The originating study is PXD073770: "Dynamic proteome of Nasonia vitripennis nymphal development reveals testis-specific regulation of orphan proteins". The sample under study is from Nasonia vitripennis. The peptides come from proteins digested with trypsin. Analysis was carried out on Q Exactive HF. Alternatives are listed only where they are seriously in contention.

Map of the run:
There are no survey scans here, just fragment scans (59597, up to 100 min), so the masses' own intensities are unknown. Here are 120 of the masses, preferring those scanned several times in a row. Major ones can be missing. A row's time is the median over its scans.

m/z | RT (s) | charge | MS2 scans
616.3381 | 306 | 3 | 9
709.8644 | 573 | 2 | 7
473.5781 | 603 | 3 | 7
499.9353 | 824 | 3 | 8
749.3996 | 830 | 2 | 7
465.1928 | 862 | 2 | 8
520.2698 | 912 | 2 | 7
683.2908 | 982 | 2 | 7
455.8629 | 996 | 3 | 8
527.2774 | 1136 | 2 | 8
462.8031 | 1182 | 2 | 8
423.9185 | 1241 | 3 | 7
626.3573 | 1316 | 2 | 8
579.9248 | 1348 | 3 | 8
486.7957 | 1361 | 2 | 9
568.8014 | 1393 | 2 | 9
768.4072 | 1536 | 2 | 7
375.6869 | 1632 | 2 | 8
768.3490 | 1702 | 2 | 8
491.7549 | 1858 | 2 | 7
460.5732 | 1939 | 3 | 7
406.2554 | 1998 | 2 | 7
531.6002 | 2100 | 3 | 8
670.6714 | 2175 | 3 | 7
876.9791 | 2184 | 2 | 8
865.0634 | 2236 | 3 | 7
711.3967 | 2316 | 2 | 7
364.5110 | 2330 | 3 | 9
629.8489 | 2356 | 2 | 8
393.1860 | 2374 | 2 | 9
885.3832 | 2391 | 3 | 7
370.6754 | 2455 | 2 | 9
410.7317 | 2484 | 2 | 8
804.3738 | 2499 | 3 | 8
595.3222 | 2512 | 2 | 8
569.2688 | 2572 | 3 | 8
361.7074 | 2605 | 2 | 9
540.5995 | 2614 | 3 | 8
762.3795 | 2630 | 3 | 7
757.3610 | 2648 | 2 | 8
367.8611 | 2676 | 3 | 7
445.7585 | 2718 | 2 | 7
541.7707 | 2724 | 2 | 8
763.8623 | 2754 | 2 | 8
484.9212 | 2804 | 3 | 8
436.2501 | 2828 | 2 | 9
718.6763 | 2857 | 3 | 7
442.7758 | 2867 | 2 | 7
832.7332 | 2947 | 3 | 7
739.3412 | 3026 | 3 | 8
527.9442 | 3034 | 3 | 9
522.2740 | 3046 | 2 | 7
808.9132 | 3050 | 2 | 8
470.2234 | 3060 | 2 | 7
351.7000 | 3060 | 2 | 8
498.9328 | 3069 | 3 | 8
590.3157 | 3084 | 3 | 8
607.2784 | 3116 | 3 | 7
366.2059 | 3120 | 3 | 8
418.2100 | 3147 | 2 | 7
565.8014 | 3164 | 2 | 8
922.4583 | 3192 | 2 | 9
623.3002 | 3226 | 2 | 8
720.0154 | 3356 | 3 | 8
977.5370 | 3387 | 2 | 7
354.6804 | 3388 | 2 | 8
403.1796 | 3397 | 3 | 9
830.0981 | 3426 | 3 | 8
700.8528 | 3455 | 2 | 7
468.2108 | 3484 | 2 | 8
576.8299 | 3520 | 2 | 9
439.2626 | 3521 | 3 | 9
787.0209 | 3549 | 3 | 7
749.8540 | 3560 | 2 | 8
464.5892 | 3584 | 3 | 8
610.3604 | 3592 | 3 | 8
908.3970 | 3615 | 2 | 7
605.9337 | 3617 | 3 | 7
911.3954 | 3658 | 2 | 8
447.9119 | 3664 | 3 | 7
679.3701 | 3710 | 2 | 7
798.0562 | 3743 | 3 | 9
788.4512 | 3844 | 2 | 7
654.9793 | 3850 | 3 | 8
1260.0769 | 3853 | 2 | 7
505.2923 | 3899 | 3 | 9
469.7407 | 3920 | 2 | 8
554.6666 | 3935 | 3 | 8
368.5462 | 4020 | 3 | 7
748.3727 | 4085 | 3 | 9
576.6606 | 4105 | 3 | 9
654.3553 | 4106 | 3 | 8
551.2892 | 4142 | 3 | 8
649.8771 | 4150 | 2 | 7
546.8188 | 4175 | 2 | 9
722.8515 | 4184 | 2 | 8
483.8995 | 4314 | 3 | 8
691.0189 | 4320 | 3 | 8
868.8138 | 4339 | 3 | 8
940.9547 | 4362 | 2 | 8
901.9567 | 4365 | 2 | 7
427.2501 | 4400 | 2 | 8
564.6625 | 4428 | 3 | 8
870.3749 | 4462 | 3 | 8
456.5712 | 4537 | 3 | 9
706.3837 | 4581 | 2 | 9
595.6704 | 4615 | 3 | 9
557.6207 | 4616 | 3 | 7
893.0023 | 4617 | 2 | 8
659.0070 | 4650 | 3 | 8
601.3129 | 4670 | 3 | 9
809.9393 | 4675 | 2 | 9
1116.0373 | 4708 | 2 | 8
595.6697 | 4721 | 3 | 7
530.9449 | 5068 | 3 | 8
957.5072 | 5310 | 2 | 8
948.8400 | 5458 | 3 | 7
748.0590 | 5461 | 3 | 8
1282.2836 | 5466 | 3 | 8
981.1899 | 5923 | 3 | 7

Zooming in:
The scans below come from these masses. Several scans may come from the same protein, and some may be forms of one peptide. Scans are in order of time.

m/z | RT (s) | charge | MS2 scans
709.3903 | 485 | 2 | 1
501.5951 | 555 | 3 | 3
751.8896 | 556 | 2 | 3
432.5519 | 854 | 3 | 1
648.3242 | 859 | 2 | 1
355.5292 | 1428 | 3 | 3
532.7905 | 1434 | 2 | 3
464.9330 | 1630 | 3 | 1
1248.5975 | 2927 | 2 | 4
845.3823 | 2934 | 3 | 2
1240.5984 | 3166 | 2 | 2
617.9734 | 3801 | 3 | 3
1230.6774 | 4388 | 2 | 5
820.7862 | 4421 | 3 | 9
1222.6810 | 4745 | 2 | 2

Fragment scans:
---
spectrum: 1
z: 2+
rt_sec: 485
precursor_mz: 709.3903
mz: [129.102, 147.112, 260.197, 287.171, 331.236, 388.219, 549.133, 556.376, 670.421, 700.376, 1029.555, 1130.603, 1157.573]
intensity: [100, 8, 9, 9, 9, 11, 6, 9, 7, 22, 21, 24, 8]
Peptide candidates:
1) TGKTTEENPKAIK with an M+1 precursor (prob. 0.99)
Matched peaks: y1-H2O at 129.102, y1 at 147.112, y2 at 260.197, b3 at 287.171, y3 at 331.236, b4 at 388.219, y5 at 556.376, y6 at 670.421, precursor-NH3++ at 700.376, y9 at 1029.555, y10 at 1130.603, b11 at 1157.573

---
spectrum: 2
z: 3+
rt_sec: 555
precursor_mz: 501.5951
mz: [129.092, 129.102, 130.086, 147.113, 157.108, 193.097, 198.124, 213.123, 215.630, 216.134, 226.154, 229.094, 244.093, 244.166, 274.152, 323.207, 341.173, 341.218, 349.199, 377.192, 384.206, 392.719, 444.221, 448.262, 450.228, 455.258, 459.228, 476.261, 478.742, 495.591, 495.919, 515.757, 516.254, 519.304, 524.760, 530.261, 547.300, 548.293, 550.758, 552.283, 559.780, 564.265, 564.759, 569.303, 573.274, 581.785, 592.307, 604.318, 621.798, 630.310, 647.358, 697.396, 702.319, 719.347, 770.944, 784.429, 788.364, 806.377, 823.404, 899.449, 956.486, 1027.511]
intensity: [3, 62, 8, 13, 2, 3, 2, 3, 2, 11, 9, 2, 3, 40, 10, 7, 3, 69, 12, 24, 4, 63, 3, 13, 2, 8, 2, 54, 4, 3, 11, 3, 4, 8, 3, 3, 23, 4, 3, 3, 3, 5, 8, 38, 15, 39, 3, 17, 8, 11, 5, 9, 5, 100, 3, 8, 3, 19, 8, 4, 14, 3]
Peptide candidates:
1) RGYVAGDSKNNPPK (prob. 0.99)
Matched peaks: y1-H2O at 129.102, y1-NH3 at 130.086, y1 at 147.113, int(SK-H2O) at 198.124, int(SK) at 216.134, y2-H2O at 226.154, int(NN) at 229.094, int(AGD) at 244.093, y2 at 244.166, b5++ at 274.152, y3-H2O at 323.207, y3 at 341.218, y6++ at 349.199, b3 at 377.192, y7-NH3++ at 384.206, y7++ at 392.719, int(SKNN) at 444.221, a4 at 448.262, y8++ at 450.228, y4 at 455.258, b4-NH3 at 459.228, b4 at 476.261, y9++ at 478.742, precursor-H2O+++ at 495.591, precursor-NH3+++ at 495.919, b10-H2O++ at 515.757, b10-NH3++ at 516.254, a5 at 519.304, b10++ at 524.760, b5 at 547.300, y5-NH3 at 552.283, y5 at 569.303, b11-NH3++ at 573.274, b11++ at 581.785, b6 at 604.318, b12-NH3++ at 621.798, b12++ at 630.310, y6 at 697.396, b7-NH3 at 702.319, b7 at 719.347, y7 at 784.429, b8-H2O at 788.364, b8 at 806.377, y8 at 899.449, y9 at 956.486, y10 at 1027.511

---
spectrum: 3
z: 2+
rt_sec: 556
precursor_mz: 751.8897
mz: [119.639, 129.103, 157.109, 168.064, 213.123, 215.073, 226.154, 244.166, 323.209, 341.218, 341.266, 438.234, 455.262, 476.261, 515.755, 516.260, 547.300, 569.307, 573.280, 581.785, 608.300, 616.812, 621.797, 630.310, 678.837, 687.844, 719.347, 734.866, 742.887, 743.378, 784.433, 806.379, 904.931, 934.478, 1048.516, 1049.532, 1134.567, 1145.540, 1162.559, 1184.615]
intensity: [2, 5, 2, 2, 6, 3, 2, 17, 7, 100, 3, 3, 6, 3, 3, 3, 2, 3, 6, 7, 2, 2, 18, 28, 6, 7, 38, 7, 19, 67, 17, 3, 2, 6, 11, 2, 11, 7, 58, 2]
The same neutral mass as scan 2, in a different charge state and at about the same time. Recurring here: scan 2's b8, b11++, b12++, y2, y3, y4, y5 and y7.
Peptide candidates:
1) RGYVAGDSKNNPPK (prob. 0.99)
Matched peaks: y1-H2O at 129.103, y2-H2O at 226.154, y2 at 244.166, y3-H2O at 323.209, y3 at 341.218, y4-NH3 at 438.234, y4 at 455.262, b4 at 476.261, b10-H2O++ at 515.755, b10-H2O++ M+1 at 516.260, b5 at 547.300, y5 at 569.307, b11++ at 581.785, b12-NH3++ at 621.797, b12++ at 630.310, b13++ at 678.837, b7 at 719.347, precursor-H2O++ at 742.887, precursor-NH3++ at 743.378, y7 at 784.433, b8 at 806.379, b9 at 934.478, b10 at 1048.516, a11 at 1134.567, b11-NH3 at 1145.540, b11 at 1162.559

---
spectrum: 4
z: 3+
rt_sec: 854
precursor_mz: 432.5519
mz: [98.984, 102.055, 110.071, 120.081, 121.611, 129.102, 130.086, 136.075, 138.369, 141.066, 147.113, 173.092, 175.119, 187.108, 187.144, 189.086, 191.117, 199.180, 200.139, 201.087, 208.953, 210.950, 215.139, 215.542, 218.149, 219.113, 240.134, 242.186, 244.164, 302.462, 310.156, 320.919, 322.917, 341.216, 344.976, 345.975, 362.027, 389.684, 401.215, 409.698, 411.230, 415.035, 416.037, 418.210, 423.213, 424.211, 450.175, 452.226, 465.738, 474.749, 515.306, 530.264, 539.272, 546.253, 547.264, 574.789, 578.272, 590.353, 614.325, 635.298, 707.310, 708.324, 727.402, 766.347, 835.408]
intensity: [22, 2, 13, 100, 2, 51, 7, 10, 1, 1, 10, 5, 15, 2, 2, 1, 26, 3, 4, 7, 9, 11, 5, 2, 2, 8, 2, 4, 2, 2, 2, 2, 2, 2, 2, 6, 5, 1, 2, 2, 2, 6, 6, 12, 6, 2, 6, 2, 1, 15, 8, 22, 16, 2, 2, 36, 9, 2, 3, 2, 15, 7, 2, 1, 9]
Peptide candidates:
1) FAEIKEKC(+57.02)DR (prob. 0.99)
Matched peaks: immonium E at 102.055, immonium F at 120.081, int(AE-CO) at 173.092, y1 at 175.119, a2 at 191.117, int(AE) at 201.087, b2 at 219.113, int(IK) at 242.186, y6-NH3++ at 409.698, y6++ at 418.210, y3 at 450.175, y7++ at 474.749, y8-H2O++ at 530.264, y8++ at 539.272, y9++ at 574.789, y4 at 578.272, y5 at 707.310, y6 at 835.408

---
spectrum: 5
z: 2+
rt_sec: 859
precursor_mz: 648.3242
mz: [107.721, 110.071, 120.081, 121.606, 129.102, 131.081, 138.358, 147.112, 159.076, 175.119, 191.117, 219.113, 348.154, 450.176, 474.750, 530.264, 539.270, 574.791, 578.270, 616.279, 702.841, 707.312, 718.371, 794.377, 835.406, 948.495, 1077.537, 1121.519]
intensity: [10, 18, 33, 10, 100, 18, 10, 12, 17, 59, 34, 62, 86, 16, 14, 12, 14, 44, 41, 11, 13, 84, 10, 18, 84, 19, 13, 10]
The same neutral mass as scan 4, in a different charge state and at about the same time. Recurring here: that scan's y1, y3, y4, y5, y6, y7++, y8++ and y9++.
Peptide candidates:
1) FAEIKEKC(+57.02)DR (prob. 0.99)
Matched peaks: immonium F at 120.081, y1 at 175.119, a2 at 191.117, b2 at 219.113, b3 at 348.154, y3 at 450.176, y7++ at 474.750, y8-H2O++ at 530.264, y8++ at 539.270, y9++ at 574.791, y4 at 578.270, y5 at 707.312, b6 at 718.371, y6 at 835.406, y7 at 948.495, y8 at 1077.537, b9 at 1121.519

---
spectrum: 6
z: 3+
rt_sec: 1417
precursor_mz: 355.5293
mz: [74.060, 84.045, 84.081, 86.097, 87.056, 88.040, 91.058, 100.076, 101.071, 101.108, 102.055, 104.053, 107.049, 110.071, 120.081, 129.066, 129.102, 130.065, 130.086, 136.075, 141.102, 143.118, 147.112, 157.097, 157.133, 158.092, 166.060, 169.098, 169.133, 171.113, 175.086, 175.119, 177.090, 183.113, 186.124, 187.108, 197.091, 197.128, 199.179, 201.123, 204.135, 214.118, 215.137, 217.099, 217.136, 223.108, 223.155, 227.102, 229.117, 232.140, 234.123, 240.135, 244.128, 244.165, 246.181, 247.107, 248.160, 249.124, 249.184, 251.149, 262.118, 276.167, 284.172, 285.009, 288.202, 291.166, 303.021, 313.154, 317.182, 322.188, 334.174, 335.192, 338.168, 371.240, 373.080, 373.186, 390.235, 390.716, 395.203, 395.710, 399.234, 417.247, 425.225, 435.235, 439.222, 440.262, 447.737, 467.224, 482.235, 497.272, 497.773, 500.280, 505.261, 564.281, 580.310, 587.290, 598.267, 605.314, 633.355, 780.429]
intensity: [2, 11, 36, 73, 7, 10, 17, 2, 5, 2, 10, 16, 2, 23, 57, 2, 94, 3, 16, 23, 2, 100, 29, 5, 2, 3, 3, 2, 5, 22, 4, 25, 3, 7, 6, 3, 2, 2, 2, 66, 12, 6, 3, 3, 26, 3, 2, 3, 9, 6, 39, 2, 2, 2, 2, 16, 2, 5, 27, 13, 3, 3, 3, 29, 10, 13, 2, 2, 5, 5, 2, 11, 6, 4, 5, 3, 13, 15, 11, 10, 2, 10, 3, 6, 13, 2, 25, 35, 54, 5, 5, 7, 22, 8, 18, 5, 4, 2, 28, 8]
Peptide candidates:
1) AVNFKDVSGK (prob. 0.99)
Matched peaks: y1++ at 74.060, immonium K-NH3 at 84.081, immonium N at 87.056, immonium D at 88.040, immonium K at 101.108, immonium F at 120.081, y1-H2O at 129.102, y1-NH3 at 130.086, a2 at 143.118, y1 at 147.112, b2 at 171.113, y2-H2O at 186.124, y2-NH3 at 187.108, y2 at 204.135, y5-H2O++ at 244.128, y3 at 291.166, y6++ at 317.182, y4 at 390.235, y7++ at 390.716, y8-NH3++ at 439.222, y8++ at 447.737, y9++ at 497.272, y9++ M+1 at 497.773, y5 at 505.261, y6 at 633.355, y7 at 780.429

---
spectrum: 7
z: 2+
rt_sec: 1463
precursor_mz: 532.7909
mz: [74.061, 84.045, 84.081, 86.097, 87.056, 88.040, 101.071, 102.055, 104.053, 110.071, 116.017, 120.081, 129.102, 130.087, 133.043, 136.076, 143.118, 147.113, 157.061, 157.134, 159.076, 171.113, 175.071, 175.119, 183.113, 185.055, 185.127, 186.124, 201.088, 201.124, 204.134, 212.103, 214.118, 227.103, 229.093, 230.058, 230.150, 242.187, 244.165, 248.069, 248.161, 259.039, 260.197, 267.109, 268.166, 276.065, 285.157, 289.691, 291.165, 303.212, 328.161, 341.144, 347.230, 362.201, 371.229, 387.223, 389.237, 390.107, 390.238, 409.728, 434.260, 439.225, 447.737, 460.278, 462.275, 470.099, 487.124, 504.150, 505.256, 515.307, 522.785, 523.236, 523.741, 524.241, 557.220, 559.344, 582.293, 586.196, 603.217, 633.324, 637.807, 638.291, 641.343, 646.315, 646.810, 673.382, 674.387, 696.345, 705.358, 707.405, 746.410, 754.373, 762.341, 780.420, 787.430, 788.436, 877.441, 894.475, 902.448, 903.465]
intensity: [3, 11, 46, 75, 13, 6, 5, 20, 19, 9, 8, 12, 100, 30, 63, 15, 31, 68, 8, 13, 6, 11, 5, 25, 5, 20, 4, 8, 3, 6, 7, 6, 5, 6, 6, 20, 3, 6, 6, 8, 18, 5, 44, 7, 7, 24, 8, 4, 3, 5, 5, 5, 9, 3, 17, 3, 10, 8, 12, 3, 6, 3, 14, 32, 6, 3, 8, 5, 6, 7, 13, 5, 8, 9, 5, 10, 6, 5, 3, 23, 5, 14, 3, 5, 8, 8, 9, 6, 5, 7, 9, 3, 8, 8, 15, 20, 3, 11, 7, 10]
The same neutral mass as scan 6, in a different charge state. Recurring here: scan 6's b2, y1, y2, y3, y4, y5, y7 and y8++.
Peptide candidates:
1) AVNFKDVSGK (prob. 0.99)
Matched peaks: immonium K-NH3 at 84.081, immonium N at 87.056, immonium D at 88.040, immonium F at 120.081, y1-H2O at 129.102, y1-NH3 at 130.087, a2 at 143.118, y1 at 147.113, b2 at 171.113, y2-H2O at 186.124, y2 at 204.134, b3 at 285.157, y3 at 291.165, y4 at 390.238, y8-NH3++ at 439.225, y8++ at 447.737, y5 at 505.256, y7 at 780.420, y8-NH3 at 877.441, y8 at 894.475
Probable co-eluting peptide: C(+57.02)DNNVAELK (2+), giving y2 at 260.197, b2 at 276.065, y3 at 389.237, b3 at 390.107, y4 at 460.278, b4 at 504.150, y5 at 559.344, b5 at 603.217, y7 at 787.430

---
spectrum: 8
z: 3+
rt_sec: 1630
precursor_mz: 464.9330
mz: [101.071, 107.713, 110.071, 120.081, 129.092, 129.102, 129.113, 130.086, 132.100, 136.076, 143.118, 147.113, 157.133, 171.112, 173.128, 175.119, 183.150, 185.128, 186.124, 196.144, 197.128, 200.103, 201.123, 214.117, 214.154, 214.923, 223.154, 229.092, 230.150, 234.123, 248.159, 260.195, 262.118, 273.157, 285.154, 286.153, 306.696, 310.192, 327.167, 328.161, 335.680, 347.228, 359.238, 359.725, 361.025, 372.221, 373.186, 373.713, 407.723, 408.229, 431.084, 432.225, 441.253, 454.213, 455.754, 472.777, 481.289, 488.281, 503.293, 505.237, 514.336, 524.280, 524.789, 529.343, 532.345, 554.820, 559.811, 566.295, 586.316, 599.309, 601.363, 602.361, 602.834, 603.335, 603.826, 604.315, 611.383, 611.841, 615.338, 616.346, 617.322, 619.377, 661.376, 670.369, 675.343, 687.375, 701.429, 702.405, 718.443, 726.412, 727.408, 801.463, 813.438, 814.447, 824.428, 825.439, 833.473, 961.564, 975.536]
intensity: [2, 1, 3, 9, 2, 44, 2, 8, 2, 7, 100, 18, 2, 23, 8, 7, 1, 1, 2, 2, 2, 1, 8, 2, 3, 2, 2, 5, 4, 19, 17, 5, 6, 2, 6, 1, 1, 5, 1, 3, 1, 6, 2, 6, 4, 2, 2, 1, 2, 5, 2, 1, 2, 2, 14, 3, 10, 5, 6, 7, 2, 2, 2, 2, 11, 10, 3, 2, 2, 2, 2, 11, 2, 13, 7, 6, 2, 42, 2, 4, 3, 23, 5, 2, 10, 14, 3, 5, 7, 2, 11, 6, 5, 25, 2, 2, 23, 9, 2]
Against scan 7, this peptide measures about 328.21 Da heavier. The peaks in common include that scan's b2, b3 and y1. Shifted by that mass, divided by the ion's charge: that scan's y2 to 532.345 (y5 here), y3 to 619.377 (y6 here), y4 to 718.443 (y7 here), y5 to 833.473 (y8 here), y8++ to 611.841 (y11++ here).
Peptide candidates:
1) AVNFKDVSGKVTK (prob. 0.99)
Matched peaks: immonium F at 120.081, y1-H2O at 129.102, y1-NH3 at 130.086, a2 at 143.118, y1 at 147.113, b2 at 171.112, int(VT-CO) at 173.128, int(GK) at 186.124, int(VT) at 201.123, int(VN) at 214.117, y2-H2O at 230.150, int(NF-CO) at 234.123, y2 at 248.159, int(NF) at 262.118, int(SGK) at 273.157, b3 at 285.154, y6++ at 310.192, y3 at 347.228, y7++ at 359.725, int(VSGK) at 372.221, y8-H2O++ at 408.229, b4 at 432.225, y12+++ at 441.253, y9-NH3++ at 472.777, y9++ at 481.289, int(NFKD) at 505.237, y5-H2O at 514.336, y5 at 532.345, y10++ at 554.820, y6-H2O at 601.363, y11-H2O++ at 602.834, y11++ at 611.841, y6 at 619.377, y12++ at 661.376, b6 at 675.343, y7 at 718.443, y8 at 833.473, y9 at 961.564

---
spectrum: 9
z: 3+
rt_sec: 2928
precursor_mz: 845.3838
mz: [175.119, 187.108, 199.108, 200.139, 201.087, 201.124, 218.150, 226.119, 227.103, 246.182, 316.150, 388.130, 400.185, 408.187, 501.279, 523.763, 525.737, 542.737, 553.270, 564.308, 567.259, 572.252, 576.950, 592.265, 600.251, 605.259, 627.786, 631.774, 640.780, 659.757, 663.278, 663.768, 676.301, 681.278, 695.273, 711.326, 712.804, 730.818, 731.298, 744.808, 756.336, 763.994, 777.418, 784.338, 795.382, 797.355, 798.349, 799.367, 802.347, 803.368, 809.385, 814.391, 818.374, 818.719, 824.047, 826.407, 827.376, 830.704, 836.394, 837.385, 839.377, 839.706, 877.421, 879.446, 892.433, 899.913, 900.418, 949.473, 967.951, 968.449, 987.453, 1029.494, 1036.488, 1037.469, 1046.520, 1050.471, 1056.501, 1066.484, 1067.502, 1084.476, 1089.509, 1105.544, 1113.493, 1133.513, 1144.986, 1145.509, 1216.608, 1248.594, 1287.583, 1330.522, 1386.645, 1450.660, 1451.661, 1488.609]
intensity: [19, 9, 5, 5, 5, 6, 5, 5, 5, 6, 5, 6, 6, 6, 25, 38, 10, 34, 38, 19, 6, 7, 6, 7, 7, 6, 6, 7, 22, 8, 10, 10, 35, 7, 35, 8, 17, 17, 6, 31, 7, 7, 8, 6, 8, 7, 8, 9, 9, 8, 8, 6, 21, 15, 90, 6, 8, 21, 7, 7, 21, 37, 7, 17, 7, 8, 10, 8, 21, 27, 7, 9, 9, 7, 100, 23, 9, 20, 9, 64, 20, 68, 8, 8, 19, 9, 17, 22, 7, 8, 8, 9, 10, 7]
Peptide candidates:
1) SVEM(+15.99)HHEALTEAVPGDNVGFNVK with a potassium ion in place of a proton (+37.956 Da) (unlocalised) (prob. 0.90)
Matched peaks: b2 at 187.108, y2 at 246.182, b3 at 316.150, y10++ at 523.763, b9++ at 525.737, y5 at 564.308, b10-H2O++ at 567.259, a5 at 572.252, b5 at 600.251, b11++ at 659.757, b12++ at 695.273, b13++ at 744.808, y7 at 777.418, b14-H2O++ at 784.338, b7-CH4SO at 802.347, precursor-CH4SO+++ at 824.047, precursor-H2O+++ at 839.377, precursor-NH3+++ at 839.706, y9 at 949.473, y18++ at 967.951, y18++ M+1 at 968.449, y10-NH3 at 1029.494, y19++ at 1036.488, y10 at 1046.520, b9 at 1050.471, b10-H2O at 1133.513, b21++ at 1144.986, y12 at 1216.608, b13 at 1488.609

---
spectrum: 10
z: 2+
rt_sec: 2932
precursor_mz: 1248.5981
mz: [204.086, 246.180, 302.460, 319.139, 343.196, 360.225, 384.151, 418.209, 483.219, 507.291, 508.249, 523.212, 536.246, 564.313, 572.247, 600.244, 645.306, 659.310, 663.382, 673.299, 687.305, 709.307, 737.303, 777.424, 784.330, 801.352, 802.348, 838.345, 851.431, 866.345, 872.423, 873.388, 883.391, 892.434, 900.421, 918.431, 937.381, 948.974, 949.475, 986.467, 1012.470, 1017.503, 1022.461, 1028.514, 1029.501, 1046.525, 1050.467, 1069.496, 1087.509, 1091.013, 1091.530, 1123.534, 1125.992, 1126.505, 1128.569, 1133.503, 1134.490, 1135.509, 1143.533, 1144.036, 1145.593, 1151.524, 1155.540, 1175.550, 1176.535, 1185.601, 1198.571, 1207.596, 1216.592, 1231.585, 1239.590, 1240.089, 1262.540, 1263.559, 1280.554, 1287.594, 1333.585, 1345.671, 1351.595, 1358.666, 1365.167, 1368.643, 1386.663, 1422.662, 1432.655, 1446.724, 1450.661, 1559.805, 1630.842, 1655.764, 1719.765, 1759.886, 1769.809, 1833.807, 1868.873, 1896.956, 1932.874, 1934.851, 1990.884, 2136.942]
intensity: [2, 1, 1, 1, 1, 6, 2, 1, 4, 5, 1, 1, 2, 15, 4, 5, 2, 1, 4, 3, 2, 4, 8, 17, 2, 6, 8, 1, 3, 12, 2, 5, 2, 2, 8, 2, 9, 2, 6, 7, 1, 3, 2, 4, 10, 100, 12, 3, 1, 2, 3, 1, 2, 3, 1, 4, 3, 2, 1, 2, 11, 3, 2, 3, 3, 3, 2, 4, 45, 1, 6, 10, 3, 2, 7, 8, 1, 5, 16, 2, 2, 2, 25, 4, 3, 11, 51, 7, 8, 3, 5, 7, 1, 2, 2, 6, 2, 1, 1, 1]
Against scan 9, this peptide measures about 37.95 Da lighter. Recurring here: that scan's b5, b9, y2, y5, y7, y9 and y10. Shifted by that mass, divided by the ion's charge: scan 9's b13 to 1450.661, y18++ to 948.974, y19++ to 1017.503.
Peptide candidates:
1) SVEM(+15.99)HHEALTEAVPGDNVGFNVK (prob. 0.99)
Matched peaks: y2 at 246.180, int(GFN) at 319.139, y3-NH3 at 343.196, y3 at 360.225, int(PGDN) at 384.151, int(NVGF) at 418.209, int(PGDNV) at 483.219, y4 at 507.291, b5-CH4SO at 536.246, y5 at 564.313, a5 at 572.247, b5 at 600.244, y6 at 663.382, b6-CH4SO at 673.299, a6 at 709.307, b6 at 737.303, y7 at 777.424, b7-CH4SO at 802.348, a7 at 838.345, b7 at 866.345, b8-CH4SO at 873.388, b8 at 937.381, y18++ at 948.974, y9 at 949.475, b9-CH4SO at 986.467, y19++ at 1017.503, y10-H2O at 1028.514, y10-NH3 at 1029.501, y10 at 1046.525, b9 at 1050.467, b10-CH4SO at 1087.509, y20++ at 1091.013, y11-NH3 at 1128.569, b10-H2O at 1133.503, y11 at 1145.593, b10 at 1151.524, y21++ at 1155.540, b22++ at 1175.550, precursor-CH4SO++ at 1216.592, precursor-H2O++ at 1239.590, precursor-NH3++ at 1240.089, b11-H2O at 1262.540, b11 at 1280.554, b12-CH4SO at 1287.594, b12-H2O at 1333.585, y13 at 1345.671, b12 at 1351.595, b13-CH4SO at 1386.663, a13 at 1422.662, b13-H2O at 1432.655, y14 at 1446.724, b13 at 1450.661, y15 at 1559.805, y16 at 1630.842, b16-CH4SO at 1655.764, b16 at 1719.765, y17 at 1759.886, b17-CH4SO at 1769.809, b17 at 1833.807, b18-CH4SO at 1868.873, y18 at 1896.956, b18 at 1932.874, b20 at 2136.942

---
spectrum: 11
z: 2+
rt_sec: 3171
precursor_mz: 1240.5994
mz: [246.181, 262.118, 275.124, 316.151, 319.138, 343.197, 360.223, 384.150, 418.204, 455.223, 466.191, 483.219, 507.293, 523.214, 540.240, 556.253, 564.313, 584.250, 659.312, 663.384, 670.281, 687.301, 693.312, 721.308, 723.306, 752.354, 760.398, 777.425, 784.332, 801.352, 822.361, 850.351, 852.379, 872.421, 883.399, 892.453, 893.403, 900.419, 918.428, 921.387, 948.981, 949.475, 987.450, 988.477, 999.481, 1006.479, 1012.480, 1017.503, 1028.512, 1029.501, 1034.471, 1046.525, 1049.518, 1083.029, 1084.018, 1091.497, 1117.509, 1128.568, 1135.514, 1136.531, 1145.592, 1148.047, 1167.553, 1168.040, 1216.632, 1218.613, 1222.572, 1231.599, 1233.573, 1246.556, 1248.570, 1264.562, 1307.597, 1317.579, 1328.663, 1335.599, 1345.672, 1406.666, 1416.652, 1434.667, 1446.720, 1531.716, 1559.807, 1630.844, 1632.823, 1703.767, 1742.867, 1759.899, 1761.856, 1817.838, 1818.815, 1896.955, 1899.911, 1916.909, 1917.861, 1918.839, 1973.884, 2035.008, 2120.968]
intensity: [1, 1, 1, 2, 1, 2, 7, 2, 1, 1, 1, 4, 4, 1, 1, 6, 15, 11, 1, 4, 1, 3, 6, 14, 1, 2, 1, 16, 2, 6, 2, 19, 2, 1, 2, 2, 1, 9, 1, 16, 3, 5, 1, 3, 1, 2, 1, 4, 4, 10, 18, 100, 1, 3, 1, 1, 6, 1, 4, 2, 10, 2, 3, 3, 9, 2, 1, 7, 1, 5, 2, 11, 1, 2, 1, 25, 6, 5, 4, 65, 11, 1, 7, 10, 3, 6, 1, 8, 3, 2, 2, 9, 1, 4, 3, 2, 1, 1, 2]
Relative to scan 10, this peptide measures about 16.00 Da lighter. The peaks in common include that scan's y13, y14, y15, y16, y17, y18, y18++ and y19++. Shifted by that mass: scan 10's b5 to 584.250, b6 to 721.308, b7 to 850.351, b8 to 921.387, b9 to 1034.471.
Peptide candidates:
1) SVEMHHEALTEAVPGDNVGFNVK (prob. 0.99)
Matched peaks: y2 at 246.181, int(FN) at 262.118, int(HH) at 275.124, b3 at 316.151, int(GFN) at 319.138, y3-NH3 at 343.197, y3 at 360.223, int(PGDN) at 384.150, int(PGDNV) at 483.219, y4 at 507.293, int(PGDNVG) at 540.240, a5 at 556.253, y5 at 564.313, b5 at 584.250, y6 at 663.384, a6 at 693.312, b6 at 721.308, y7-NH3 at 760.398, y7 at 777.425, a7 at 822.361, b7 at 850.351, y8 at 892.453, b8 at 921.387, y18++ at 948.981, y9 at 949.475, b19++ at 987.450, a9 at 1006.479, y19++ at 1017.503, y10-H2O at 1028.512, y10-NH3 at 1029.501, b9 at 1034.471, y10 at 1046.525, y20++ at 1083.029, b10-H2O at 1117.509, y11-NH3 at 1128.568, b10 at 1135.514, y11 at 1145.592, b22++ at 1167.553, y12 at 1216.632, precursor-H2O++ at 1231.599, b11-H2O at 1246.556, b11 at 1264.562, a12 at 1307.597, b12-H2O at 1317.579, b12 at 1335.599, y13 at 1345.672, a13 at 1406.666, b13-H2O at 1416.652, b13 at 1434.667, y14 at 1446.720, b14 at 1531.716, y15 at 1559.807, y16 at 1630.844, b16 at 1703.767, y17-NH3 at 1742.867, y17 at 1759.899, y18 at 1896.955, b19 at 1973.884, b20 at 2120.968

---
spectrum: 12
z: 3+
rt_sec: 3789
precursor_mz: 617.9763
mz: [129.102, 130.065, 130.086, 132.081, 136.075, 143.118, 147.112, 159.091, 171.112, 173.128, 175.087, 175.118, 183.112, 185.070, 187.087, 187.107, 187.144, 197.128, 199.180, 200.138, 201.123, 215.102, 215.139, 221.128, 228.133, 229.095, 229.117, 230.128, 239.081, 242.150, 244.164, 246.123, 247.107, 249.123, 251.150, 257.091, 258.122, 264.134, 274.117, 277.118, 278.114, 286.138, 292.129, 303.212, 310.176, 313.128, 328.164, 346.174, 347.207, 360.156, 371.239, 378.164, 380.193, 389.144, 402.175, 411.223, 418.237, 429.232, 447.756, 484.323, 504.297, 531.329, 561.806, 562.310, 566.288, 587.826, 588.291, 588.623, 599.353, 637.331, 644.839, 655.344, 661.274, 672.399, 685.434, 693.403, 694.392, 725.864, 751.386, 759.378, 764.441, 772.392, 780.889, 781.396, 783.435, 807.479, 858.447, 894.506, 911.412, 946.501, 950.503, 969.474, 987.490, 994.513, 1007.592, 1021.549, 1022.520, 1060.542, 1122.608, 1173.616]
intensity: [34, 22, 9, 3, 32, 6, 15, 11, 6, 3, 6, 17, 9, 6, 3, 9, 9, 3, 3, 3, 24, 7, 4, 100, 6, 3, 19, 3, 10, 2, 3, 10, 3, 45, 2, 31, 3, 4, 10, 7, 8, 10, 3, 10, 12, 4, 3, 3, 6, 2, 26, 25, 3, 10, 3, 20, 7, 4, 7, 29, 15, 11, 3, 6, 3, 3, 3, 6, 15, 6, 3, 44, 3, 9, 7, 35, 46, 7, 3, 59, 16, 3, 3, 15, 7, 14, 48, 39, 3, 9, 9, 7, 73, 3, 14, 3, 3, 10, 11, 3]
Peptide candidates: not identified
A peptide near this m/z would explain some peaks: TFEVC(+57.02)DLPVR (2+), giving y1 at 175.118, b2 at 249.123, y3 at 371.239, b3 at 378.164, y4 at 484.323, y5 at 599.353, y6 at 759.378, y7 at 858.447, y8 at 987.490

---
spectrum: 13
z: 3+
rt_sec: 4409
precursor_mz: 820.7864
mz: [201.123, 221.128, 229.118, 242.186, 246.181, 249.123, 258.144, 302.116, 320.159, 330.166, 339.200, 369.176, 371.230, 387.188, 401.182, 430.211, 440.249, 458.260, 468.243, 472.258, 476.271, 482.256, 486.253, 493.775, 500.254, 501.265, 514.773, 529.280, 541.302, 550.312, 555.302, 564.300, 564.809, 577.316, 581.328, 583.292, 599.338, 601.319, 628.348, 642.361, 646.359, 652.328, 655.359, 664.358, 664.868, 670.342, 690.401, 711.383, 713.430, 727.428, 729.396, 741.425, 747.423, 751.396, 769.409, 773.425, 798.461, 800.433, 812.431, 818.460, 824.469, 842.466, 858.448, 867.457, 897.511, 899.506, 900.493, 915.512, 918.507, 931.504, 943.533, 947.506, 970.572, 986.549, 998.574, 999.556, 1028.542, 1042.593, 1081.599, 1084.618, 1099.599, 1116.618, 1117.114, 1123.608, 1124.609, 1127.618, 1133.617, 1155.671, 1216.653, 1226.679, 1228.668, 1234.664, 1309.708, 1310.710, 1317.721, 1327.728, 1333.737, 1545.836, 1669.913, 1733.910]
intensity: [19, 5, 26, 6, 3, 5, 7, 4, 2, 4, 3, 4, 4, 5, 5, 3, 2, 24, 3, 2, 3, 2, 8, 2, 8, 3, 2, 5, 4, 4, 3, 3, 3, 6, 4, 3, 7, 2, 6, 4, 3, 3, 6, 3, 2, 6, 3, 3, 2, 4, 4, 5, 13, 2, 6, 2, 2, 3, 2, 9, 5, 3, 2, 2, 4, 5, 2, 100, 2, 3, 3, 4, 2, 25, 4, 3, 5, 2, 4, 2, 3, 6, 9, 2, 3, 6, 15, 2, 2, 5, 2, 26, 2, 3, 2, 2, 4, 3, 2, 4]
Peptide candidates:
1) VETGVLKPGM(+15.99)VVTFAPAGLTTEVK (prob. 0.99)
Matched peaks: a2 at 201.123, int(TF-CO) at 221.128, b2 at 229.118, int(LK) at 242.186, y2 at 246.181, int(TF) at 249.123, int(TGV) at 258.144, int(PGM(+15.99)) at 302.116, int(TFA) at 320.159, b3 at 330.166, int(PAGL) at 339.200, b4-H2O at 369.176, int(TGVL) at 371.230, b4 at 387.188, int(PGM(+15.99)V) at 401.182, int(KPGM(+15.99)) at 430.211, int(PAGLT) at 440.249, y9++ at 458.260, b5-H2O at 468.243, y4 at 476.271, b5 at 486.253, y10++ at 493.775, int(PGM(+15.99)VV) at 500.254, b10++ at 514.773, b11-H2O++ at 555.302, y5 at 577.316, b6-H2O at 581.328, b6 at 599.338, b13-H2O++ at 655.359, y6 at 690.401, b7 at 727.428, b14-NH3++ at 729.396, y7 at 747.423, b15++ at 773.425, y8 at 818.460, y17-H2O++ at 858.448, y17++ at 867.457, y9-H2O at 897.511, y18-CH4SO++ at 899.506, y9 at 915.512, y18++ at 931.504, y10 at 986.549, b10 at 1028.542, y22-CH4SO++ at 1084.618, y22++ at 1116.618, y22++ M+1 at 1117.114, b11 at 1127.618, y11 at 1133.617, y12-H2O at 1216.653, b12 at 1226.679, y12 at 1234.664, b13-H2O at 1309.708, b13-NH3 at 1310.710, b13 at 1327.728, y13 at 1333.737, b15 at 1545.836, y17-CH4SO at 1669.913, y17 at 1733.910

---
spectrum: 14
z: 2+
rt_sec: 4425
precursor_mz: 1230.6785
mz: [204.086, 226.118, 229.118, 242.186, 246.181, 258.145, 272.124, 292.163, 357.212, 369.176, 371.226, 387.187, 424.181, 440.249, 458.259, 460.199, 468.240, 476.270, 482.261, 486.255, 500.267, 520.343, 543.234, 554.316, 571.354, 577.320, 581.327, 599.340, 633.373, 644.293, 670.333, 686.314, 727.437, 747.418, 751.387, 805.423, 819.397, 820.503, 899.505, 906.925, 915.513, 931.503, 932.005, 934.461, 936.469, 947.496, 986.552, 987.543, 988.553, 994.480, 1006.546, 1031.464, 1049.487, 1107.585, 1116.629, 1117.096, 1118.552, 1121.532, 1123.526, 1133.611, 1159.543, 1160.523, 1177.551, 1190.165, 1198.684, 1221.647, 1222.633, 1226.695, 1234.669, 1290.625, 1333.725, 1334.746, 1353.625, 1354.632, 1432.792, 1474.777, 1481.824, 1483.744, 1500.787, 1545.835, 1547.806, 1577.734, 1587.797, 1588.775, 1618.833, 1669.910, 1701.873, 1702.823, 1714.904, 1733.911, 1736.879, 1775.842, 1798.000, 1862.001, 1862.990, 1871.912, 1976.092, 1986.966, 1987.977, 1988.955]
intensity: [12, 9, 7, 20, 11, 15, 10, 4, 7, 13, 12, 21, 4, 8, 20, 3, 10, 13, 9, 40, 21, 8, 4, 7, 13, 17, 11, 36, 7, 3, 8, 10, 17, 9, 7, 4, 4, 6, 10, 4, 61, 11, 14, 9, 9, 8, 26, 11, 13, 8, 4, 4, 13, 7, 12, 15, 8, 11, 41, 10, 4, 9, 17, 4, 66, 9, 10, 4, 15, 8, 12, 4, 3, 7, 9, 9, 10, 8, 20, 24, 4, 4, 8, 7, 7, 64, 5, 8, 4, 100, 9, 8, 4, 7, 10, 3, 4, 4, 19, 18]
The same neutral mass as scan 13, in a different charge state and at about the same time. Shared peaks include scan 13's y9, y10, y11, y12, y13, y17, y18++ and y22++.
Peptide candidates:
1) VETGVLKPGM(+15.99)VVTFAPAGLTTEVK (prob. 0.99)
Matched peaks: int(PAG) at 226.118, b2 at 229.118, int(LK) at 242.186, y2 at 246.181, int(TGV) at 258.145, y3-H2O at 357.212, b4-H2O at 369.176, int(TGVL) at 371.226, b4 at 387.187, int(PAGLT) at 440.249, y4-H2O at 458.259, b5-H2O at 468.240, y4 at 476.270, b5 at 486.255, y5 at 577.320, b6-H2O at 581.327, b6 at 599.340, b7 at 727.437, y7 at 747.418, y18-CH4SO++ at 899.505, y9 at 915.513, y18++ at 931.503, y18++ M+1 at 932.005, y10 at 986.552, y22++ at 1116.629, y11 at 1133.611, a12 at 1198.684, precursor-H2O++ at 1221.647, b12 at 1226.695, y12 at 1234.669, y13 at 1333.725, y14 at 1432.792, b14 at 1474.777, b15-CH4SO at 1481.824, b15 at 1545.835, y16-H2O at 1618.833, y17-CH4SO at 1669.910, y17 at 1733.911, y18-CH4SO at 1798.000, y18 at 1862.001, y18 M+1 at 1862.990

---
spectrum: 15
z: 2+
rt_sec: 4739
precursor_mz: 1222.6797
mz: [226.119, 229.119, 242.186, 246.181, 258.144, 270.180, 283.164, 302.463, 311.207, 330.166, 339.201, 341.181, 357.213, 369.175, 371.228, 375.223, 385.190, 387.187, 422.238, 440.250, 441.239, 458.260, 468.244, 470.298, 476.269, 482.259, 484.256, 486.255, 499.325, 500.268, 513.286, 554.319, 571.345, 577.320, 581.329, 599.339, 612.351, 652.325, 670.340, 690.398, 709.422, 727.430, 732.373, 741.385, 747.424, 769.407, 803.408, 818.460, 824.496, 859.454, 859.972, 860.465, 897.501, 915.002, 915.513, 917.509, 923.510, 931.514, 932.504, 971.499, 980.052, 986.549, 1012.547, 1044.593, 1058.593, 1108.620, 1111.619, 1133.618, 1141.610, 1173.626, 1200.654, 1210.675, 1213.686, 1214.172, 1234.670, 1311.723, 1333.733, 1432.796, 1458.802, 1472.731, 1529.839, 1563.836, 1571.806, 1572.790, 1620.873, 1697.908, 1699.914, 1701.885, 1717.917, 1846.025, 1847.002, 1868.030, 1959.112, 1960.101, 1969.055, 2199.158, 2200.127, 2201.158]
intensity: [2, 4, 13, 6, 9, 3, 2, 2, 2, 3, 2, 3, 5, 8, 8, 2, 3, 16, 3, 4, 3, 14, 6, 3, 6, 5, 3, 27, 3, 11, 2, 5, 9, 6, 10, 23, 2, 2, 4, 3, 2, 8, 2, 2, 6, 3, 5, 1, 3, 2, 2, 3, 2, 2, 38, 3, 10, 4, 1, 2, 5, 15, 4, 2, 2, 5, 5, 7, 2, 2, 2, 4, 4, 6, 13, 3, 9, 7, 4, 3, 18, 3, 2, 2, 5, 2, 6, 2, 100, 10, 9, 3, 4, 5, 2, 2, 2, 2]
Against scan 13, this peptide measures about 15.99 Da lighter. Shared peaks include that scan's y6, y7, y8, y9, y10, y11, y12 and y13. Shifted by that mass: that scan's b10 to 1012.547, b11 to 1111.619, b12 to 1210.675, b13 to 1311.723, b15 to 1529.839.
Peptide candidates:
1) VETGVLKPGMVVTFAPAGLTTEVK (prob. 0.99)
Matched peaks: int(PAG) at 226.119, b2 at 229.119, int(LK) at 242.186, y2 at 246.181, int(TGV) at 258.144, int(GVL) at 270.180, b3 at 330.166, int(PAGL) at 339.201, y3-H2O at 357.213, b4-H2O at 369.175, int(TGVL) at 371.228, y3 at 375.223, int(PGMV) at 385.190, b4 at 387.187, int(PAGLT) at 440.250, y4-H2O at 458.260, b5-H2O at 468.244, y4 at 476.269, int(PGMVV) at 484.256, b5 at 486.255, a6 at 571.345, y5 at 577.320, b6-H2O at 581.329, b6 at 599.339, y6 at 690.398, b7-H2O at 709.422, b7 at 727.430, y7 at 747.424, y8 at 818.460, y17++ at 859.454, y9-H2O at 897.501, y18-NH3++ at 915.002, y9 at 915.513, y18++ at 923.510, y19++ at 980.052, y10 at 986.549, b10 at 1012.547, y22++ at 1108.620, b11 at 1111.619, y11 at 1133.618, b12 at 1210.675, precursor-NH3++ at 1214.172, y12 at 1234.670, b13 at 1311.723, y13 at 1333.733, y14 at 1432.796, b14 at 1458.802, b15 at 1529.839, y15 at 1563.836, y16 at 1620.873, y17-H2O at 1699.914, y17 at 1717.917, y18 at 1846.025, b19 at 1868.030, y19 at 1959.112, y19 M+1 at 1960.101, b22 at 2199.158

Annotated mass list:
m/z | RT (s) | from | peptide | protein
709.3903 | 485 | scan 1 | TGKTTEENPKAIK with an M+1 precursor | Elongation factor 1-alpha (A0A7M7LUH4)
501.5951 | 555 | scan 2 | RGYVAGDSKNNPPK | Elongation factor 1-alpha (A0A7M7LUH4)
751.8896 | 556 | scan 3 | RGYVAGDSKNNPPK | Elongation factor 1-alpha (A0A7M7LUH4)
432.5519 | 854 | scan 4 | FAEIKEKC(+57.02)DR | Elongation factor 1-alpha (A0A7M7LUH4)
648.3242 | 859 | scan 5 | FAEIKEKC(+57.02)DR | Elongation factor 1-alpha (A0A7M7LUH4)
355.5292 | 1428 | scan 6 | AVNFKDVSGK | Elongation factor 1-alpha (A0A7M7LUH4)
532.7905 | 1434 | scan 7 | AVNFKDVSGK | Elongation factor 1-alpha (A0A7M7LUH4)
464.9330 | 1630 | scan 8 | AVNFKDVSGKVTK | Elongation factor 1-alpha (A0A7M7LUH4)
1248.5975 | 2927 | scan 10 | SVEM(+15.99)HHEALTEAVPGDNVGFNVK | Elongation factor 1-alpha (A0A7M7LUH4)
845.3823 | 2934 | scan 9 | SVEM(+15.99)HHEALTEAVPGDNVGFNVK plus a potassium ion in place of a proton (+37.956 Da), site not determined | Elongation factor 1-alpha (A0A7M7LUH4)
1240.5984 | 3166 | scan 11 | SVEMHHEALTEAVPGDNVGFNVK | Elongation factor 1-alpha (A0A7M7LUH4)
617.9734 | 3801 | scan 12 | unknown | -
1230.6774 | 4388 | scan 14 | VETGVLKPGM(+15.99)VVTFAPAGLTTEVK | Elongation factor 1-alpha (A0A7M7LUH4)
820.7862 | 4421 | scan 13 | VETGVLKPGM(+15.99)VVTFAPAGLTTEVK | Elongation factor 1-alpha (A0A7M7LUH4)
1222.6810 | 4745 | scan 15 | VETGVLKPGMVVTFAPAGLTTEVK | Elongation factor 1-alpha (A0A7M7LUH4)

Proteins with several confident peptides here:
- Scans 1, 2, 3, 4, 5, 6, 7, 8, 9, 10, 11, 13, 14 and 15: 7 peptides of Elongation factor 1-alpha (100114226, A0A7M7LUH4). These scans cover residues 267-313, 322-335, 372-381, 383-395 and 440-452 of its 461 residues.